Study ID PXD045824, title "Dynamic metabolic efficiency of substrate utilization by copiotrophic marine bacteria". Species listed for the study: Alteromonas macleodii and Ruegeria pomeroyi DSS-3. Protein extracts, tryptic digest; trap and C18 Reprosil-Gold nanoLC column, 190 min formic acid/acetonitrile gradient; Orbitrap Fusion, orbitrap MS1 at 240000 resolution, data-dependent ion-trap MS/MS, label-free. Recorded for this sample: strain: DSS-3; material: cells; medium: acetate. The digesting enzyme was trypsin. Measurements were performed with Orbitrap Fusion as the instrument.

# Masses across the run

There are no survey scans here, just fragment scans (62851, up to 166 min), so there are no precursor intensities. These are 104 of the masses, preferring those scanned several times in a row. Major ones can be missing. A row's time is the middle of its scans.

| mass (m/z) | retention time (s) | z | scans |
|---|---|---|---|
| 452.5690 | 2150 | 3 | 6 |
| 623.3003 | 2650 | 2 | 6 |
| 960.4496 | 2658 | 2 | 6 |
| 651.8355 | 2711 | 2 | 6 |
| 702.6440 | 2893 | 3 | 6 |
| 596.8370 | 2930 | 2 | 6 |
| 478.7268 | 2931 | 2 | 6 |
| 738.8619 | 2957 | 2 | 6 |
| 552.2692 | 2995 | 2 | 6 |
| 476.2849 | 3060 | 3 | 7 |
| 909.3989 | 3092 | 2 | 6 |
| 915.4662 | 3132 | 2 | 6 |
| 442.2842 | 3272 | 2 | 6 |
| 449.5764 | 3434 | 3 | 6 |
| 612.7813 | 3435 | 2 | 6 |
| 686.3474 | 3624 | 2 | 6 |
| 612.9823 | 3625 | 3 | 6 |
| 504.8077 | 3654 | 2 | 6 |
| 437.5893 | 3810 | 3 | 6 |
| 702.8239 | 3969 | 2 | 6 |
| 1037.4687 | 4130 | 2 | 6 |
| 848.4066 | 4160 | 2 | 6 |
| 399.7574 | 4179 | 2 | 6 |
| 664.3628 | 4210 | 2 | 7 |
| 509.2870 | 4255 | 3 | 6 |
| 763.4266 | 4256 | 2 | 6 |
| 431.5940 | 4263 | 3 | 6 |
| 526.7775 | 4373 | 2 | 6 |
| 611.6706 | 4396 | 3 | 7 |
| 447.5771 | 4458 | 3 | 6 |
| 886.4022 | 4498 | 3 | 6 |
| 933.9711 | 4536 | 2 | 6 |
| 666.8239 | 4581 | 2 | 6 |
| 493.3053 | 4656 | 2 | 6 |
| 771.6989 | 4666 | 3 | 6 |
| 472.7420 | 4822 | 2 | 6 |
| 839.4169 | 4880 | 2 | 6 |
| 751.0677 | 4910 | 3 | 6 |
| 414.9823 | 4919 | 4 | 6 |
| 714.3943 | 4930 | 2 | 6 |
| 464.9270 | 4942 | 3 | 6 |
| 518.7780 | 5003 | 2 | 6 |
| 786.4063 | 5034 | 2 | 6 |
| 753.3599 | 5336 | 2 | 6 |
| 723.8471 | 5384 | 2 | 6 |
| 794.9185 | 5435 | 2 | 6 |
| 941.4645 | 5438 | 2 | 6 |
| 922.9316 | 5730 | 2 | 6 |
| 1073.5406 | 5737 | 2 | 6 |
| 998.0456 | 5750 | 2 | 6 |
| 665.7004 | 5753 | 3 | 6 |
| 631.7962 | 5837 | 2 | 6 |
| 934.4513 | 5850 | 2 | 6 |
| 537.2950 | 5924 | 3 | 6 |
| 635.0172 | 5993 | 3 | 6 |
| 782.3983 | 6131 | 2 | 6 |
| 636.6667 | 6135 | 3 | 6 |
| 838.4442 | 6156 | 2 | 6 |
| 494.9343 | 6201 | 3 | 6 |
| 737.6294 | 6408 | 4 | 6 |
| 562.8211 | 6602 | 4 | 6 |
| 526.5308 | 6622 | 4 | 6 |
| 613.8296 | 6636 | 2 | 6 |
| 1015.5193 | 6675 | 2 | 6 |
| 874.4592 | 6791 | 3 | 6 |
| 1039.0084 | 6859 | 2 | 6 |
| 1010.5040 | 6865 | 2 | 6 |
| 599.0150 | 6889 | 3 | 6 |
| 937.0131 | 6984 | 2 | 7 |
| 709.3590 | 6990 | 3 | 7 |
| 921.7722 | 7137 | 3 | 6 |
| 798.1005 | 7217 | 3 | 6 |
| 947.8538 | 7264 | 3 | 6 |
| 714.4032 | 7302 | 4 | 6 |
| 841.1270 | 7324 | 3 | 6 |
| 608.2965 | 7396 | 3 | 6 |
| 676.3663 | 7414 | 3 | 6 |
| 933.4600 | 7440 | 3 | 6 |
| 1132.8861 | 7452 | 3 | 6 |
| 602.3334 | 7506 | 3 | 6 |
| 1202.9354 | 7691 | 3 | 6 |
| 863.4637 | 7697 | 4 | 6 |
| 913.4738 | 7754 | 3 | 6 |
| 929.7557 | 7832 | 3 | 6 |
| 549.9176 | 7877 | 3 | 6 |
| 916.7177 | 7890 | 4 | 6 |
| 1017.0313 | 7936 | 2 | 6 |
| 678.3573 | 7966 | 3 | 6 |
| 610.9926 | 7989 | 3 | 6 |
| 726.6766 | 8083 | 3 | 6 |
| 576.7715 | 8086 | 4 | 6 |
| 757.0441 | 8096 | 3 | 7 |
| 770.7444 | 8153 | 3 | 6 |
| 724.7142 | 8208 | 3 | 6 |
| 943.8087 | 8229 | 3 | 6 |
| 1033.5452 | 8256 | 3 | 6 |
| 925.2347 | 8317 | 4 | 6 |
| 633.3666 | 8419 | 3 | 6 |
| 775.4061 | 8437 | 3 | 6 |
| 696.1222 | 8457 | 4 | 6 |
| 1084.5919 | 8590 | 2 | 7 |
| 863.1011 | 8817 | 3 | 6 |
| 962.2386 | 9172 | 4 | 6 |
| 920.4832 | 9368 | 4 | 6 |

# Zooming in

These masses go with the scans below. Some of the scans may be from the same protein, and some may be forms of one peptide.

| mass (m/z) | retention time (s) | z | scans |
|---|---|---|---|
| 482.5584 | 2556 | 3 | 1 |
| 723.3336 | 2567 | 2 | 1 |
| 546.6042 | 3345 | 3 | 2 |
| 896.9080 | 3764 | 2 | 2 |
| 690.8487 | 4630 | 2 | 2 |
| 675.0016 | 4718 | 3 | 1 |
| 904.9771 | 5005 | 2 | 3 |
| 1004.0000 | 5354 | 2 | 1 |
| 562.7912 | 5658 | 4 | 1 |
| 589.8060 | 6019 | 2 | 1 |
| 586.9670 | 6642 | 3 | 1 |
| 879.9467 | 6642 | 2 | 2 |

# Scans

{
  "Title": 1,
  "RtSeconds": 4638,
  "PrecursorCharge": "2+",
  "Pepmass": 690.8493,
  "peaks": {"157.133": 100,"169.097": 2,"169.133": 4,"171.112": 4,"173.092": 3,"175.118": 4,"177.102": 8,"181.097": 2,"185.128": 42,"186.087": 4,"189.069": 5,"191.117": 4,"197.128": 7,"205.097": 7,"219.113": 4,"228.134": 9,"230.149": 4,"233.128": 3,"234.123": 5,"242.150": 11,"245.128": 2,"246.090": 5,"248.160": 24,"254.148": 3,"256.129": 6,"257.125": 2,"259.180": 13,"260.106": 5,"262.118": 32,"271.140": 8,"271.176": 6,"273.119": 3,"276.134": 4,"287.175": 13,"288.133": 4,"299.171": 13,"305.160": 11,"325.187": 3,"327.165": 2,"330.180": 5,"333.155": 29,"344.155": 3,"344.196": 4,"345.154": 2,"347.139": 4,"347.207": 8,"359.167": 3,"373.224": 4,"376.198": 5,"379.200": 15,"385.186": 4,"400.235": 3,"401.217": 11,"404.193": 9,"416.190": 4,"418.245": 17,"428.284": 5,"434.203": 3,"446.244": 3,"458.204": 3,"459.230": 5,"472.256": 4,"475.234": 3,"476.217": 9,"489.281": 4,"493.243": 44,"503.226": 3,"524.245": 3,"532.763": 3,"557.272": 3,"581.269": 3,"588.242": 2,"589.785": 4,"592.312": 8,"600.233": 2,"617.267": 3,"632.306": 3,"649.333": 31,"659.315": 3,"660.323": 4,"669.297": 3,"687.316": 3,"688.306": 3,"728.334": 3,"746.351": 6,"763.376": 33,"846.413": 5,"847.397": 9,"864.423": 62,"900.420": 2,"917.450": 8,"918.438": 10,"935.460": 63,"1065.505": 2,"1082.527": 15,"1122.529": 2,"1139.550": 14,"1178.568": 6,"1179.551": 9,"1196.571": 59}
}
Annotated peaks:
mz,ion
157.133,a2
171.112,int LG
173.092,int AT
177.102,int GF-CO
185.128,b2
191.117,int FA-CO
205.097,int GF
219.113,int FA
228.134,int LGG
230.149,y2-H2O
242.150,b3
246.090,int NM
248.160,y2
262.118,int GGF
271.140,int NGV
271.176,a4
273.119,int TNG
276.134,int GFA
299.171,b4
333.155,int GGFA
344.155,int ATNG
347.139,int NMT
379.200,y3
418.245,a5
434.203,int FATN
446.244,b5
459.230,y9-H2O 2+
475.234,y4-H2O
476.217,y4-NH3
493.243,y4
532.763,y10-H2O 2+
589.785,y12-H2O 2+
592.312,y5
632.306,y6-NH3
649.333,y6
746.351,y7-NH3
763.376,y7
846.413,y8-H2O
847.397,y8-NH3
864.423,y8
917.450,y9-H2O
918.438,y9-NH3
935.460,y9
1065.505,y10-NH3
1082.527,y10
1122.529,y11-NH3
1139.550,y11
1178.568,y12-H2O
1179.551,y12-NH3
1196.571,y12
Best candidate: ALGGFATNGVNMTK, probability 99%

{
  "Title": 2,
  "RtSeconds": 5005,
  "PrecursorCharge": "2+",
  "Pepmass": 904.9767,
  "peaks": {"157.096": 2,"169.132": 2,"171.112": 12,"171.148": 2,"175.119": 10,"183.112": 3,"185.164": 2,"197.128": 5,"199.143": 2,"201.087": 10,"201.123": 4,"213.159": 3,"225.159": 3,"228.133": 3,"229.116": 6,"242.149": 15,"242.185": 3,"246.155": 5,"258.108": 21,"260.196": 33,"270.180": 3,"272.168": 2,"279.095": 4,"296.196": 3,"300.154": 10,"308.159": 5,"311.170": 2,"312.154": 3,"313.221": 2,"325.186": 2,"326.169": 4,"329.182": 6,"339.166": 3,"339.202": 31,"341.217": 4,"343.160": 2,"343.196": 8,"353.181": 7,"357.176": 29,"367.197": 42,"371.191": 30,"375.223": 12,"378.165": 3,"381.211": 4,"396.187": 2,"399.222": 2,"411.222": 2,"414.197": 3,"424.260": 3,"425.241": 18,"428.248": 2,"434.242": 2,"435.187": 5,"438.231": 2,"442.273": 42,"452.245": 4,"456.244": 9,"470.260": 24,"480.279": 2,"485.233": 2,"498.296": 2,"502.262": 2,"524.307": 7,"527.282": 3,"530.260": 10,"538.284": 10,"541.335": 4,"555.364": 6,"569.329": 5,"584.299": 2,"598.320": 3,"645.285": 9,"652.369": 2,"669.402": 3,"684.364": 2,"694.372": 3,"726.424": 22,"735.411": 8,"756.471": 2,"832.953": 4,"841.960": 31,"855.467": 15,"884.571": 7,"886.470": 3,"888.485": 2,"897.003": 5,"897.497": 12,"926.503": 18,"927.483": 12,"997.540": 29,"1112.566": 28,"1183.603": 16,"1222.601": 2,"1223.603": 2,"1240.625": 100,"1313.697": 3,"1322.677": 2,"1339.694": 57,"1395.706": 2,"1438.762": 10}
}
Annotated peaks:
mz,ion
157.096,int VG
169.132,int PV-CO
171.112,b2
171.148,int VV-CO
175.119,y1
197.128,int PV
199.143,int VV
201.087,int AE
201.123,int EV-CO
228.133,int NL
229.116,int EV
242.149,b3
246.155,y2
258.108,int GAE
300.154,int AEV
325.186,int NLP
343.160,int VGAD
343.196,a4
353.181,b4-H2O
357.176,int GAEV
371.191,b4
399.222,int AEVV
414.197,int EGNL
442.273,y4
452.245,b5-H2O
470.260,b5
541.335,a6
555.364,y5
569.329,b6
652.369,y6-NH3
669.402,y6
726.424,y7
855.467,y8
926.503,y9
997.540,y10
1112.566,y11
1183.603,y12
1223.603,y13-NH3
1240.625,y13
1322.677,y14-NH3
1339.694,y14
1438.762,y15
Best candidate: LGAEVVGADAAEGNLPVAR, probability 99%

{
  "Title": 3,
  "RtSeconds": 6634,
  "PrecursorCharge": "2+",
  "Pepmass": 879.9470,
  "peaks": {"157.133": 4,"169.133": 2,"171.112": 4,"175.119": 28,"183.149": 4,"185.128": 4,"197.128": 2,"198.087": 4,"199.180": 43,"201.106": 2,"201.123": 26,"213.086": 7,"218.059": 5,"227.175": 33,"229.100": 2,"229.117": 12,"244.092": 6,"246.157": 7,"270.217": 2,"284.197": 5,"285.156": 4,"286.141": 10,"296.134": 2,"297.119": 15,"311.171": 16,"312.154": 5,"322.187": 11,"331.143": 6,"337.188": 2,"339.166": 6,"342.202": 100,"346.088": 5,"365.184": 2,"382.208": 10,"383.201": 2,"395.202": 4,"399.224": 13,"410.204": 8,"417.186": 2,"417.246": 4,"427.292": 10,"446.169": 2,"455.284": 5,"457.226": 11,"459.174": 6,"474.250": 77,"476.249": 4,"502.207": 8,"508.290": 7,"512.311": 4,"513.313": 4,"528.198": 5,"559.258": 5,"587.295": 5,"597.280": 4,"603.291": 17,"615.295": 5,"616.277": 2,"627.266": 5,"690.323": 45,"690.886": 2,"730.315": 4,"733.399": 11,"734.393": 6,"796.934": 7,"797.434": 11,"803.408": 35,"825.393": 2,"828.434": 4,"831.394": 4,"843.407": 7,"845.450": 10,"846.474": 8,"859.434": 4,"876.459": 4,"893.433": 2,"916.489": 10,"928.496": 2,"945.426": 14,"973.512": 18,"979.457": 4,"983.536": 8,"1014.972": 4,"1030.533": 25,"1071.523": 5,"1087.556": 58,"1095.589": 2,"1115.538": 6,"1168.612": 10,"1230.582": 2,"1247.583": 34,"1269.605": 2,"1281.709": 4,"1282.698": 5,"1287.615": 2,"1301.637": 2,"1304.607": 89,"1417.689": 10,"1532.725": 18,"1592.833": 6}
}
Annotated peaks:
mz,ion
171.112,int IG
175.119,y1
199.180,a2
201.106,int PM-CO
201.123,int LS
218.059,int GC[+57.0215]
227.175,b2
229.100,int PM
229.117,int LD
246.157,y2
284.197,int GLL
285.156,int GGGL
286.141,int DIG
331.143,int IGC[+57.0215]
342.202,b3
399.224,int LDIG
427.292,a4
446.169,int DIGC[+57.0215]
455.284,b4
457.226,y4-NH3
474.250,y4
512.311,b5
603.291,y5
615.295,y12-H2O 2+
690.323,y6
803.408,y7
825.393,b9-H2O
843.407,b9
916.489,y8
973.512,y9
1030.533,y10
1087.556,y11
1247.583,y12
1304.607,y13
1417.689,y14
1532.725,y15
Best candidate: LLDIGC[+57.0215]GGGLLSEPMAR, probability 99%
Probable second peptide in the scan: THGVLPVDGPFGDFSDDEGYIAQAK (3+, m/z 879.08): b3 296.134, b4 395.202, y4 417.246, b5 508.290, b9 876.459

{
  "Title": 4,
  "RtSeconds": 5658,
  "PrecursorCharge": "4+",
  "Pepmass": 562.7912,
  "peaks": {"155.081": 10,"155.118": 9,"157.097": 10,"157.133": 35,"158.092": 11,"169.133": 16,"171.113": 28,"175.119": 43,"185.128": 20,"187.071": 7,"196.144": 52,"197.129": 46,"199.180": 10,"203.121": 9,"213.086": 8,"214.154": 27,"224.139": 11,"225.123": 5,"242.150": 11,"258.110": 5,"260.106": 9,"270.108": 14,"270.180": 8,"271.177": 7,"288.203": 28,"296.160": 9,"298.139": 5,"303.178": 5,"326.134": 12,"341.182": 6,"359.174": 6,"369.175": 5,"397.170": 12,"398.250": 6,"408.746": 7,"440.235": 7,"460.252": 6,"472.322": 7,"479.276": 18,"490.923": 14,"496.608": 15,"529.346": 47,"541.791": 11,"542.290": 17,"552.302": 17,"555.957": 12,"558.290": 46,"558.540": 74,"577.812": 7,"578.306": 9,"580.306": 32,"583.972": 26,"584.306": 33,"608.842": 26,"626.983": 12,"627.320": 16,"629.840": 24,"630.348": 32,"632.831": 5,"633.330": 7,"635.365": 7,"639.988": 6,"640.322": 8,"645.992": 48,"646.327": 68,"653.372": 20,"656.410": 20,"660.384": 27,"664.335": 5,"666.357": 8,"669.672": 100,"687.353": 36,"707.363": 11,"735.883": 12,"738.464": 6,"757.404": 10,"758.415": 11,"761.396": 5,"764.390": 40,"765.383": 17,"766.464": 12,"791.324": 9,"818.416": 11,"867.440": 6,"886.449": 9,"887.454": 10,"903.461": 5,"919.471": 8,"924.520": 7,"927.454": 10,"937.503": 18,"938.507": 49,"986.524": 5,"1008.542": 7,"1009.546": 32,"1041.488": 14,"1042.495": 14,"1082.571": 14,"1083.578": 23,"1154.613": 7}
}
Annotated peaks:
mz,ion
158.092,y1-NH3
175.119,y1
214.154,a2
224.139,b2-H2O
225.123,b2-NH3
242.150,b2
258.110,int AGE
271.177,y2-NH3
288.203,y2
296.160,b3-NH3
398.250,y4-H2O
408.746,y7 2+
496.608,y13 3+
552.302,y10 2+
558.290,precursor-H2O 4+
558.540,precursor-NH3 4+
583.972,y15 3+
584.306,y15 3+ iso1
608.842,y11 2+
626.983,y16 3+
627.320,y16 3+ iso1
645.992,y17 3+
646.327,y17 3+ iso1
660.384,y6
666.357,y12 2+
669.672,y18 3+
707.363,y19 3+
Best candidate: QIAGEFDRDLGTERPFAGLR, probability 99%
Probable second peptide in the scan: LLDRGEAGDNIGALLR (3+, m/z 561.64): y4 472.322, y5 529.346, b9 927.454, b10 1041.488

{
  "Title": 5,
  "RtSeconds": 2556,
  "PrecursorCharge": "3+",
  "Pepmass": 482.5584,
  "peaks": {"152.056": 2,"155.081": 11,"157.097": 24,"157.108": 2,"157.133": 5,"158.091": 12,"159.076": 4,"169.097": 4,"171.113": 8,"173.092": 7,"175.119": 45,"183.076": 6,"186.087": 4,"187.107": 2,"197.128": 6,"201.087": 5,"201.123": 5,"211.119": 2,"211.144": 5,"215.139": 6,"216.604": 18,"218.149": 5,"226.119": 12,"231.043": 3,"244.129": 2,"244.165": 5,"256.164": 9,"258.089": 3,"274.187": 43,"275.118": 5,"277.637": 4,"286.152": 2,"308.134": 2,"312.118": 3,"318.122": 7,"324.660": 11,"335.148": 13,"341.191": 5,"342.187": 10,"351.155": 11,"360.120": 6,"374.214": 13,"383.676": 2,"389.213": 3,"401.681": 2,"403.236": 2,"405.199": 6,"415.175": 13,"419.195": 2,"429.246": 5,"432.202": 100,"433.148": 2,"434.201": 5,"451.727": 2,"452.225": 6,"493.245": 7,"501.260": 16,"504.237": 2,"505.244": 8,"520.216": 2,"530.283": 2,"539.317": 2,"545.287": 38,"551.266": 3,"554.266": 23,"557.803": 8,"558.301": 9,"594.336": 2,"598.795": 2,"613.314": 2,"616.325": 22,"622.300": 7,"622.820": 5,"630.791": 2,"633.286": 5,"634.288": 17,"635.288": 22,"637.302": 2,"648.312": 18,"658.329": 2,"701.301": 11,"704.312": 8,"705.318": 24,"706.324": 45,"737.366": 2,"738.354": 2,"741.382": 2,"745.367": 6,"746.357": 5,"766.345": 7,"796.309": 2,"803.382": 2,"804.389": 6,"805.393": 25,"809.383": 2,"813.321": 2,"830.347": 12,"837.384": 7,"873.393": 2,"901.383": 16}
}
Annotated peaks:
mz,ion
157.108,y1-H2O
158.091,a2
173.092,int EA-CO
175.119,y1
183.076,int EA-H2O
186.087,b2
201.087,int EA
211.119,b4-H2O 2+
211.144,int LP
216.604,y3 2+
258.089,int PC[+57.0215]
277.637,b5 2+
318.122,y2-NH3
335.148,y2
342.187,b3
351.155,b6 2+
360.120,int PDM[+15.9949]
415.175,y3-NH3
432.202,y3
545.287,y4
554.266,b5
598.795,y10-CH4SO 2+
616.325,y5
630.791,y10 2+
637.302,b6-CH4SO
701.301,b6
745.367,y6
766.345,b7-CH4SO
813.321,b7-NH3
830.347,b7
837.384,b8-CH4SO
873.393,a8
901.383,b8
Best candidate: NARPDM[+15.9949]EALPC[+57.0215]R, probability 99%

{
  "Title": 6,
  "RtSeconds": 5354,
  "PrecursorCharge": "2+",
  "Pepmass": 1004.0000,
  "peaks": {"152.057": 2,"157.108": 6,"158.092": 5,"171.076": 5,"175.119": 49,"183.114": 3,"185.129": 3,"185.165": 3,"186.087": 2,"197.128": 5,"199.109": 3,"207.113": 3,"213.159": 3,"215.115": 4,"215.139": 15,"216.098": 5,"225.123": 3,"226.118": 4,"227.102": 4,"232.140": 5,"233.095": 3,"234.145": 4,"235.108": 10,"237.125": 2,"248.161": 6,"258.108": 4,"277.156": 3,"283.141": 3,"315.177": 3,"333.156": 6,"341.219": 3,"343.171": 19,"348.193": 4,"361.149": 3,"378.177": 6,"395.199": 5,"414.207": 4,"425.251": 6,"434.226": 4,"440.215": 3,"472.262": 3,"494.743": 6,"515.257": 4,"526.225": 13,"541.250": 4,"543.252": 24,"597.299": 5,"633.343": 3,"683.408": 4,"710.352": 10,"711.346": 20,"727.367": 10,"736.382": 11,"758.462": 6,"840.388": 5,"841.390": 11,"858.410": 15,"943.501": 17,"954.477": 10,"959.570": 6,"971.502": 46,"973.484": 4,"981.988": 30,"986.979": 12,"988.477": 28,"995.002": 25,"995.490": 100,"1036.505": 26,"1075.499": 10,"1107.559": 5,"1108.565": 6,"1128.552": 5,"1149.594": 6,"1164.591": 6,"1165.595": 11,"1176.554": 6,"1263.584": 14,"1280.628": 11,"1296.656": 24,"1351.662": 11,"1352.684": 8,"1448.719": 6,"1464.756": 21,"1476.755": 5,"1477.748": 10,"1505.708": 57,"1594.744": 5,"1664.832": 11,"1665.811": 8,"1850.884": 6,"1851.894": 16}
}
Annotated peaks:
mz,ion
157.108,y1-H2O
158.092,y1-NH3
175.119,y1
185.129,int LA
197.128,int PV
215.115,y2-NH3
216.098,int NT
232.140,y2
258.108,int GEA
315.177,a3
343.171,b3
378.177,y3-NH3
395.199,y3
414.207,b4
440.215,int PVEN
515.257,a5
526.225,b5-NH3
543.252,b5
597.299,y5
710.352,b7-NH3
711.346,y6
727.367,b7
840.388,y7
841.390,b8-NH3
858.410,b8
943.501,a9
954.477,b9-NH3
971.502,b9
995.002,precursor-H2O 2+
995.490,precursor-NH3 2+
1036.505,y9
1149.594,y10
1263.584,y11-NH3
1280.628,y11
1296.656,b12
1351.662,y12
1464.756,y13
1664.832,y15
1850.884,y17
Best candidate: RGEAELAMLPVENTTYGR, probability 99%

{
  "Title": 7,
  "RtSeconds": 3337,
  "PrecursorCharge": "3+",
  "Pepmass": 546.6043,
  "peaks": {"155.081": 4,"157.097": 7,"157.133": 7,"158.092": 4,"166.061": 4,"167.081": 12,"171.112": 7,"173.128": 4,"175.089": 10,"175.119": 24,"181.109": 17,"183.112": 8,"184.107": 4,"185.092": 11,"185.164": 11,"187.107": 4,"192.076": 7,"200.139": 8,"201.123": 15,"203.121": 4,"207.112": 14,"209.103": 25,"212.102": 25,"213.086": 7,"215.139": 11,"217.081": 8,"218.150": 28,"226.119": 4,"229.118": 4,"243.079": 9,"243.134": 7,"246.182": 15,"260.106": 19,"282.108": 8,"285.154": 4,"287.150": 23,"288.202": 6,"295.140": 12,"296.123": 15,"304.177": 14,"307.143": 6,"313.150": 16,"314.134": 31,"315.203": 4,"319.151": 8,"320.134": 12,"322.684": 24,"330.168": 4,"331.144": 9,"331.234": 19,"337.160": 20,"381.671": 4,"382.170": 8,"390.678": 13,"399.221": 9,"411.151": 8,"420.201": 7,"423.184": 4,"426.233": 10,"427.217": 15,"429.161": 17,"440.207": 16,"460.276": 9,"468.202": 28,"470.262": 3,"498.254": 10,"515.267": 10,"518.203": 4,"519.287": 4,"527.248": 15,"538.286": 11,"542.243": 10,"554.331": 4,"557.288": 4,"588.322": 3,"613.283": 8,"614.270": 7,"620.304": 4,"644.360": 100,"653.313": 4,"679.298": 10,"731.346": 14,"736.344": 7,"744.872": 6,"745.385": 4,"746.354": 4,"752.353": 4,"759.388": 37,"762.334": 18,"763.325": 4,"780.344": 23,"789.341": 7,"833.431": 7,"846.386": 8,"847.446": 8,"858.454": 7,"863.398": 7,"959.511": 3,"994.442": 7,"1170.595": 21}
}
Annotated peaks:
mz,ion
200.139,y2-H2O
201.123,y2-NH3
218.150,y2
243.079,b2-NH3
260.106,b2
295.140,int PNT-H2O
296.123,int PSE-H2O
313.150,int PNT
314.134,int PSE
322.684,y6 2+
330.168,int SEI
331.144,b3
331.234,y3
337.160,int QAH
381.671,b7-H2O 2+
390.678,b7 2+
420.201,int AHPN
427.217,int PSEI
429.161,int DPSE
440.207,b8 2+
460.276,y4
468.202,b4
498.254,int PSEIA
527.248,int PNTVD
644.360,y6
679.298,b6
744.872,y14-H2O 2+
746.354,b14 2+
752.353,a7
759.388,y7
762.334,b7-H2O
763.325,b7-NH3
780.344,b7
858.454,y8
959.511,y9
994.442,b9
1170.595,y11
Best candidate: MQAHPNTVDPSEIAK, probability 99%

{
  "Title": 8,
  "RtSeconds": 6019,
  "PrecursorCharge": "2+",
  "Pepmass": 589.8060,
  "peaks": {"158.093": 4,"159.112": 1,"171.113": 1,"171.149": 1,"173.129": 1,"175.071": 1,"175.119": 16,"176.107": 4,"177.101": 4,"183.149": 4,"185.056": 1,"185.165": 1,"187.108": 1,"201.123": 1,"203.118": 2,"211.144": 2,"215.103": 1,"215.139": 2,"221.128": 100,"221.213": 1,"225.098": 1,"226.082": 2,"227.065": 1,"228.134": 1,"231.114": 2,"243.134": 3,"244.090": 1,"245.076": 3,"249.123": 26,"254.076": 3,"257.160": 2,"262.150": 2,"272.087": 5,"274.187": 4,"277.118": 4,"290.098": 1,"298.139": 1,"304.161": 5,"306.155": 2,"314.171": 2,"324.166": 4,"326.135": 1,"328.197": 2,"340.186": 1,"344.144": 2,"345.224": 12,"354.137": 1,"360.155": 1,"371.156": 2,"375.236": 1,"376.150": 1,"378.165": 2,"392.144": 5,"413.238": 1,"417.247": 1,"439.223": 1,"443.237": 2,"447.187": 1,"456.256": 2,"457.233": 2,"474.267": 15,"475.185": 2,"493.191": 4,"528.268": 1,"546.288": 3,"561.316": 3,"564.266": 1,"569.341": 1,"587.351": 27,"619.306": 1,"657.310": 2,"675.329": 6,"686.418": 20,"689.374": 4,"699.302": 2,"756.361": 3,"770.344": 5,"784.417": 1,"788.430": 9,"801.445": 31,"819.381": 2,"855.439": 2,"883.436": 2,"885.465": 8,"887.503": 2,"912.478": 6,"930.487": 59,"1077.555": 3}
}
Annotated peaks:
mz,ion
158.093,y1-NH3
171.113,int AV
175.119,y1
215.103,int DV
215.139,int IE-CO
221.128,a2
227.065,int ED-H2O
231.114,b2-H2O
243.134,int IE
245.076,int ED
249.123,b2
257.160,y2-NH3
274.187,y2
277.118,int FE
314.171,int IEA
326.135,int EDV-H2O
328.197,y3-NH3
344.144,int EDV
345.224,y3
360.155,b3-H2O
378.165,b3
392.144,int FED
413.238,int VIEA
456.256,y4-H2O
474.267,y4
475.185,b4-H2O
493.191,b4
569.341,y5-H2O
587.351,y5
686.418,y6
784.417,y7-NH3
801.445,y7
912.478,y8-H2O
930.487,y8
1077.555,y9
Best candidate: TFEDVIEAVR, probability 99%
Probable second peptide in the scan: SVHPYDALPLEELER (3+, m/z 589.97): b2 187.108, y2 304.161, b3 324.166, y3 417.247, y4 546.288, y5 675.329, b7 770.344, y7 885.465

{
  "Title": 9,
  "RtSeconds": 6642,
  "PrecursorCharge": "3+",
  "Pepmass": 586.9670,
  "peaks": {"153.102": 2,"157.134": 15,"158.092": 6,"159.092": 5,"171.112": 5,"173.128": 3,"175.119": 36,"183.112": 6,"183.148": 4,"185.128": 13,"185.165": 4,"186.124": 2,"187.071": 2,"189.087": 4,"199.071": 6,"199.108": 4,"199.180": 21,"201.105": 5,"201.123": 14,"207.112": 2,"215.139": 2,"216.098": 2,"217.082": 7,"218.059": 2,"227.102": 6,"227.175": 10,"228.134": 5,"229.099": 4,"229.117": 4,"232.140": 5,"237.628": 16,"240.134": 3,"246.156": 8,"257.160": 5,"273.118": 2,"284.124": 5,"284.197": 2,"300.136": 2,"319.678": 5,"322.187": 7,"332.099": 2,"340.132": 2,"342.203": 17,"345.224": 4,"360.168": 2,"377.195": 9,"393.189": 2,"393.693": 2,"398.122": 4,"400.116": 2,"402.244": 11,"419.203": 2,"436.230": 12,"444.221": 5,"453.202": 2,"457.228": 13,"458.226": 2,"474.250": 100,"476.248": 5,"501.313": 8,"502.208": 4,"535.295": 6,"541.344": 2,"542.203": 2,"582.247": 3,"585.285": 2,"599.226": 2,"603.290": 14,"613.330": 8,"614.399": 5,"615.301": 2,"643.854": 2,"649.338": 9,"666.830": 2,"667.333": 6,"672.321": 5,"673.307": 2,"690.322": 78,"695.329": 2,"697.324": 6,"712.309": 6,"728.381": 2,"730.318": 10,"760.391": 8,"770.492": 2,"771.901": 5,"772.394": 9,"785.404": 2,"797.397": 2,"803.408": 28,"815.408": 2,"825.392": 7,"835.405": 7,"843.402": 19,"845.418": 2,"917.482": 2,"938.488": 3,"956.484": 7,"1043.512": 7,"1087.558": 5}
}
The same neutral mass as scan 3, at another charge and at about the same time. Shared peaks include that scan's b9, y1, y2, y4, y5, y6, y7 and y11.
Annotated peaks:
mz,ion
158.092,y1-NH3
171.112,int IG
173.128,int LS-CO
175.119,y1
183.112,int LS-H2O
189.087,int SE-CO
199.071,int SE-H2O
199.108,int EP-CO
199.180,a2
201.105,int PM-CO
201.123,int LS
217.082,int SE
218.059,int GC[+57.0215]
227.102,int EP
227.175,b2
228.134,int GGL
229.099,int PM
229.117,y4-NH3 2+
237.628,y4 2+
246.156,y2
284.197,int GLL
300.136,int PMA
332.099,int GC[+57.0215]GG
342.203,b3
360.168,y3-NH3
377.195,y3
393.693,y7-NH3 2+
457.228,y4-NH3
474.250,y4
585.285,y5-H2O
603.290,y5
672.321,y6-H2O
690.322,y6
785.404,y7-H2O
803.408,y7
815.408,a9
825.392,b9-H2O
843.402,b9
956.484,b10
1087.558,y11
Best candidate: LLDIGC[+57.0215]GGGLLSEPMAR, probability 99%

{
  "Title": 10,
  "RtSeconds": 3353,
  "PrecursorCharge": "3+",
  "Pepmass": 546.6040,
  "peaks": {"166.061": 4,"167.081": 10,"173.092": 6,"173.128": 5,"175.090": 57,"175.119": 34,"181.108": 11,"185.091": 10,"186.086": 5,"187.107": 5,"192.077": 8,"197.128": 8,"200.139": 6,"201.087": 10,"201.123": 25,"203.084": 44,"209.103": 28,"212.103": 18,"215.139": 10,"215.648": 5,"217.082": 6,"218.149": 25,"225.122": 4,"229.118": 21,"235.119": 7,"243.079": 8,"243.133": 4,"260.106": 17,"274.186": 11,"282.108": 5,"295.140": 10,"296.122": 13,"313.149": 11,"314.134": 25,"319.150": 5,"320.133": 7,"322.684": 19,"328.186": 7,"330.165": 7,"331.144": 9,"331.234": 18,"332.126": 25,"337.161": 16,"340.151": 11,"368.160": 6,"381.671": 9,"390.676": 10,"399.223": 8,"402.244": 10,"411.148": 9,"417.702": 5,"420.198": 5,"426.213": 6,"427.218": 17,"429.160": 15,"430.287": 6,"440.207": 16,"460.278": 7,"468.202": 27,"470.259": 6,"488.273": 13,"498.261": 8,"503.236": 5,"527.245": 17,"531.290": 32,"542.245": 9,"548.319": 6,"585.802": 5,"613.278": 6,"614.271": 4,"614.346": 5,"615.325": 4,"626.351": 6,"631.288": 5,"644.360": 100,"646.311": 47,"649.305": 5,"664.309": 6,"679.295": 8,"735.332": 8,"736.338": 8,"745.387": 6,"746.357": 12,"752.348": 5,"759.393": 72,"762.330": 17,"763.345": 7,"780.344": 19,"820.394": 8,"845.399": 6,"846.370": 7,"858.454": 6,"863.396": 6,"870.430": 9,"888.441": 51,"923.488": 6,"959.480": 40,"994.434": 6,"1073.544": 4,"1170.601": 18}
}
Same precursor as scan 7 and at about the same time. Recurring here: scan 7's y2, y3, y4, y6, y6 2+, y7, y8 and y11.
Annotated peaks:
mz,ion
200.139,y2-H2O
201.123,y2-NH3
218.149,y2
243.079,b2-NH3
260.106,b2
295.140,int PNT-H2O
296.122,int PSE-H2O
313.149,int PNT
314.134,int PSE
322.684,y6 2+
330.165,int SEI
331.144,b3
331.234,y3
337.161,int QAH
340.151,b6 2+
381.671,b7-H2O 2+
390.676,b7 2+
420.198,int AHPN
427.218,int PSEI
429.160,int DPSE
440.207,b8 2+
460.278,y4
468.202,b4
527.245,int PNTVD
585.802,y11 2+
626.351,y6-H2O
644.360,y6
679.295,b6
752.348,a7
759.393,y7
762.330,b7-H2O
780.344,b7
858.454,y8
994.434,b9
1073.544,y10
1170.601,y11
Best candidate: MQAHPNTVDPSEIAK, probability 99%
Probable second peptide in the scan: MAELDEQVR (2+, m/z 545.76): y1 175.119, b2 203.084, y2 274.186, b3 332.126, y3 402.244, y4 531.290, y5 646.311, y7 888.441, y8 959.480

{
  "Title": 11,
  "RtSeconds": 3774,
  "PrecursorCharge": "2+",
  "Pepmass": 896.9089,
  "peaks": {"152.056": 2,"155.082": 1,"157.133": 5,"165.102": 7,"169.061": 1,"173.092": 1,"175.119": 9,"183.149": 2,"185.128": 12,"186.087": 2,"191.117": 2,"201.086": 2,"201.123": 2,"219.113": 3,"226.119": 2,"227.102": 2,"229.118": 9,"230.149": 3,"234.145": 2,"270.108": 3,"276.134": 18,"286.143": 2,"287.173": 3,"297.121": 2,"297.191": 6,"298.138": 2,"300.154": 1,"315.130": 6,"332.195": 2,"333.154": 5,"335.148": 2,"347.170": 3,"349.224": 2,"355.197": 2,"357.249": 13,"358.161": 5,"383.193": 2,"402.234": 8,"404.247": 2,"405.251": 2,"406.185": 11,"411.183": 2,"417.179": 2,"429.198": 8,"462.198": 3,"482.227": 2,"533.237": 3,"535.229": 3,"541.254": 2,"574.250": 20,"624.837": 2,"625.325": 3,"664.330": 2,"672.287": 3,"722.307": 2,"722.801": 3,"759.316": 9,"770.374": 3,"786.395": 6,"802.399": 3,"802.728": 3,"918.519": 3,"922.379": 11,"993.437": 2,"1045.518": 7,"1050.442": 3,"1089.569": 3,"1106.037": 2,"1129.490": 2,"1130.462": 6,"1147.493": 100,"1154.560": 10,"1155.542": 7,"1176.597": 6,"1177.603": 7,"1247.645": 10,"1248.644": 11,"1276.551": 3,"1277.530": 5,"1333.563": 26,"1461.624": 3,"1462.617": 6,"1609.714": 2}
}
Annotated peaks:
mz,ion
155.082,int PG
157.133,a2
173.092,int EA-CO
175.119,y1
185.128,b2
186.087,int QG
191.117,int AF-CO
201.086,int EA
219.113,int AF
226.119,int PGA
227.102,int EP
276.134,int FQ
297.121,int QGE-H2O
315.130,int QGE
332.195,b3
333.154,int FQG
335.148,y2
347.170,int AFQ
406.185,y3
462.198,int FQGE
535.229,y4
574.250,y10 2+
672.287,y5
722.307,y13-H2O 2+
722.801,y13-NH3 2+
759.316,y6
922.379,y7
1050.442,y9
1129.490,y10-H2O
1130.462,y10-NH3
1147.493,y10
1333.563,y12
1461.624,y13
Best candidate: IAFQGEPGAYSHEAC[+57.0215]R, probability 99%

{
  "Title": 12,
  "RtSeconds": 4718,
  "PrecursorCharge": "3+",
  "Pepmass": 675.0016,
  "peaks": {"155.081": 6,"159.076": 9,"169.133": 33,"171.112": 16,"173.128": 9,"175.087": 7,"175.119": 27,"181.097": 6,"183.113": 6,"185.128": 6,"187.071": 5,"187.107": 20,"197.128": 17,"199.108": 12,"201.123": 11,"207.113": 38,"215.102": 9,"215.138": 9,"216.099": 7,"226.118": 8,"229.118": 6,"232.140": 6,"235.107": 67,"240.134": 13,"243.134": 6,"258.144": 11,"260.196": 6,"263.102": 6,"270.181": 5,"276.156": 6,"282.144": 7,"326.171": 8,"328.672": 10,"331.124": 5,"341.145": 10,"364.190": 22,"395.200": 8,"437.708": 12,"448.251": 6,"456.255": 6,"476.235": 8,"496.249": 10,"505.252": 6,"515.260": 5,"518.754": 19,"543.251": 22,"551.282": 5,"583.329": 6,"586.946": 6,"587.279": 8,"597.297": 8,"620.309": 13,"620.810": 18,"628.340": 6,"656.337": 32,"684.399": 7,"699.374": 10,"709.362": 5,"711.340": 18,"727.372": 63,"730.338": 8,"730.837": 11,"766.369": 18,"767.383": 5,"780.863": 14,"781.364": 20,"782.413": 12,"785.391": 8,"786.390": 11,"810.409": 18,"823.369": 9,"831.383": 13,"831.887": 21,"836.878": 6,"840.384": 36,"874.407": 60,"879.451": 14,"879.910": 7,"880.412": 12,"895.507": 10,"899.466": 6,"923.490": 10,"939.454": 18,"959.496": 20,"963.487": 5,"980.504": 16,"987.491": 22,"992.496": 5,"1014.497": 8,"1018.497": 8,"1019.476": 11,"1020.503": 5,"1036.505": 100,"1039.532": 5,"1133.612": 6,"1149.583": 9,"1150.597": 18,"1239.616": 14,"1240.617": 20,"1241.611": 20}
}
Against scan 6, this peptide measures about 16.00 Da heavier. Shared peaks include scan 6's y1, y2, y3, y5, y6, y7, y9 and y10. Moved by the same mass: that scan's b8 to 874.407, b9 to 987.491.
Annotated peaks:
mz,ion
175.119,y1
232.140,y2
326.171,int PVE
328.672,b6 2+
364.190,b7 2+
395.200,y3
437.708,b8 2+
496.249,y4
515.260,a5
518.754,y9 2+
543.251,b5
597.297,y5
628.340,a6
656.337,b6
699.374,a7
709.362,b7-H2O
711.340,y6
727.372,b7
810.409,b8-CH4SO
840.384,y7
874.407,b8
923.490,b9-CH4SO
939.454,y8
959.496,a9
987.491,b9
1018.497,y9-H2O
1019.476,y9-NH3
1036.505,y9
1149.583,y10
Best candidate: RGEAELAM[+15.9949]LPVENTTYGR, probability 99%
Probable second peptide in the scan: VTGLTISQEQFK (2+, m/z 675.87): b2 201.123, b3 258.144, y4 551.282, y6 766.369, y7 879.451, y8 980.504

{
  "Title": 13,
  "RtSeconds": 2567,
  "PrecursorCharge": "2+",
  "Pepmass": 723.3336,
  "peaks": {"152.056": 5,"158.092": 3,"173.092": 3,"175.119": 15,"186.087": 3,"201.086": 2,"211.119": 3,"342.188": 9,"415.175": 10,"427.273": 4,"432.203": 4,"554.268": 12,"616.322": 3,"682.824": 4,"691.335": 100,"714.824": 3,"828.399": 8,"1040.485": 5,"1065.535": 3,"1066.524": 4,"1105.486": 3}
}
The same neutral mass as scan 5, at another charge and at about the same time. Shared peaks include that scan's b2, b3, b5, y1, y3 and y5.
Annotated peaks:
mz,ion
158.092,a2
175.119,y1
186.087,b2
342.188,b3
415.175,y3-NH3
432.203,y3
554.268,b5
616.322,y5
691.335,precursor-CH4SO 2+
714.824,precursor-NH3 2+
828.399,y7-CH4SO
1040.485,y9-CH4SO
Best candidate: NARPDM[+15.9949]EALPC[+57.0215]R, probability 99%

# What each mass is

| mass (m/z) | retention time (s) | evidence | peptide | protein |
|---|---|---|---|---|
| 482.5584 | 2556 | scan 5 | NARPDM[+15.9949]EALPC[+57.0215]R | prephenate dehydratase (Q5LMM4) |
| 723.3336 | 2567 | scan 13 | NARPDM[+15.9949]EALPC[+57.0215]R | prephenate dehydratase (Q5LMM4) |
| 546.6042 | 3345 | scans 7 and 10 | MQAHPNTVDPSEIAK | ubiG |
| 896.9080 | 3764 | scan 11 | IAFQGEPGAYSHEAC[+57.0215]R | prephenate dehydratase (Q5LMM4) |
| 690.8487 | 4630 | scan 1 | ALGGFATNGVNMTK | prephenate dehydratase (Q5LMM4) |
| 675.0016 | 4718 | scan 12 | RGEAELAM[+15.9949]LPVENTTYGR | prephenate dehydratase (Q5LMM4) |
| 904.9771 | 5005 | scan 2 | LGAEVVGADAAEGNLPVAR | ubiG |
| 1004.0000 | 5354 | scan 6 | RGEAELAMLPVENTTYGR | prephenate dehydratase (Q5LMM4) |
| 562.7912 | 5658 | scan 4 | QIAGEFDRDLGTERPFAGLR | ubiG |
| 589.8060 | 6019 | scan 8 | TFEDVIEAVR | prephenate dehydratase (Q5LMM4) |
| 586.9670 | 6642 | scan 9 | LLDIGC[+57.0215]GGGLLSEPMAR | ubiG |
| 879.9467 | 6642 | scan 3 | LLDIGC[+57.0215]GGGLLSEPMAR | ubiG |

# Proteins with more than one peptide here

- Scans 1, 5, 6, 8, 11, 12 and 13: 5 peptides of prephenate dehydratase (SPO3539, Q5LMM4). These scans cover residues 12-67 and 216-229 of its 284 residues.
- Scans 2, 3, 4, 7, 9 and 10: 4 peptides of Ubiquinone biosynthesis O-methyltransferase (ubiG, Q5LWM6). These scans cover residues 1-15 and 47-102 of its 248 residues.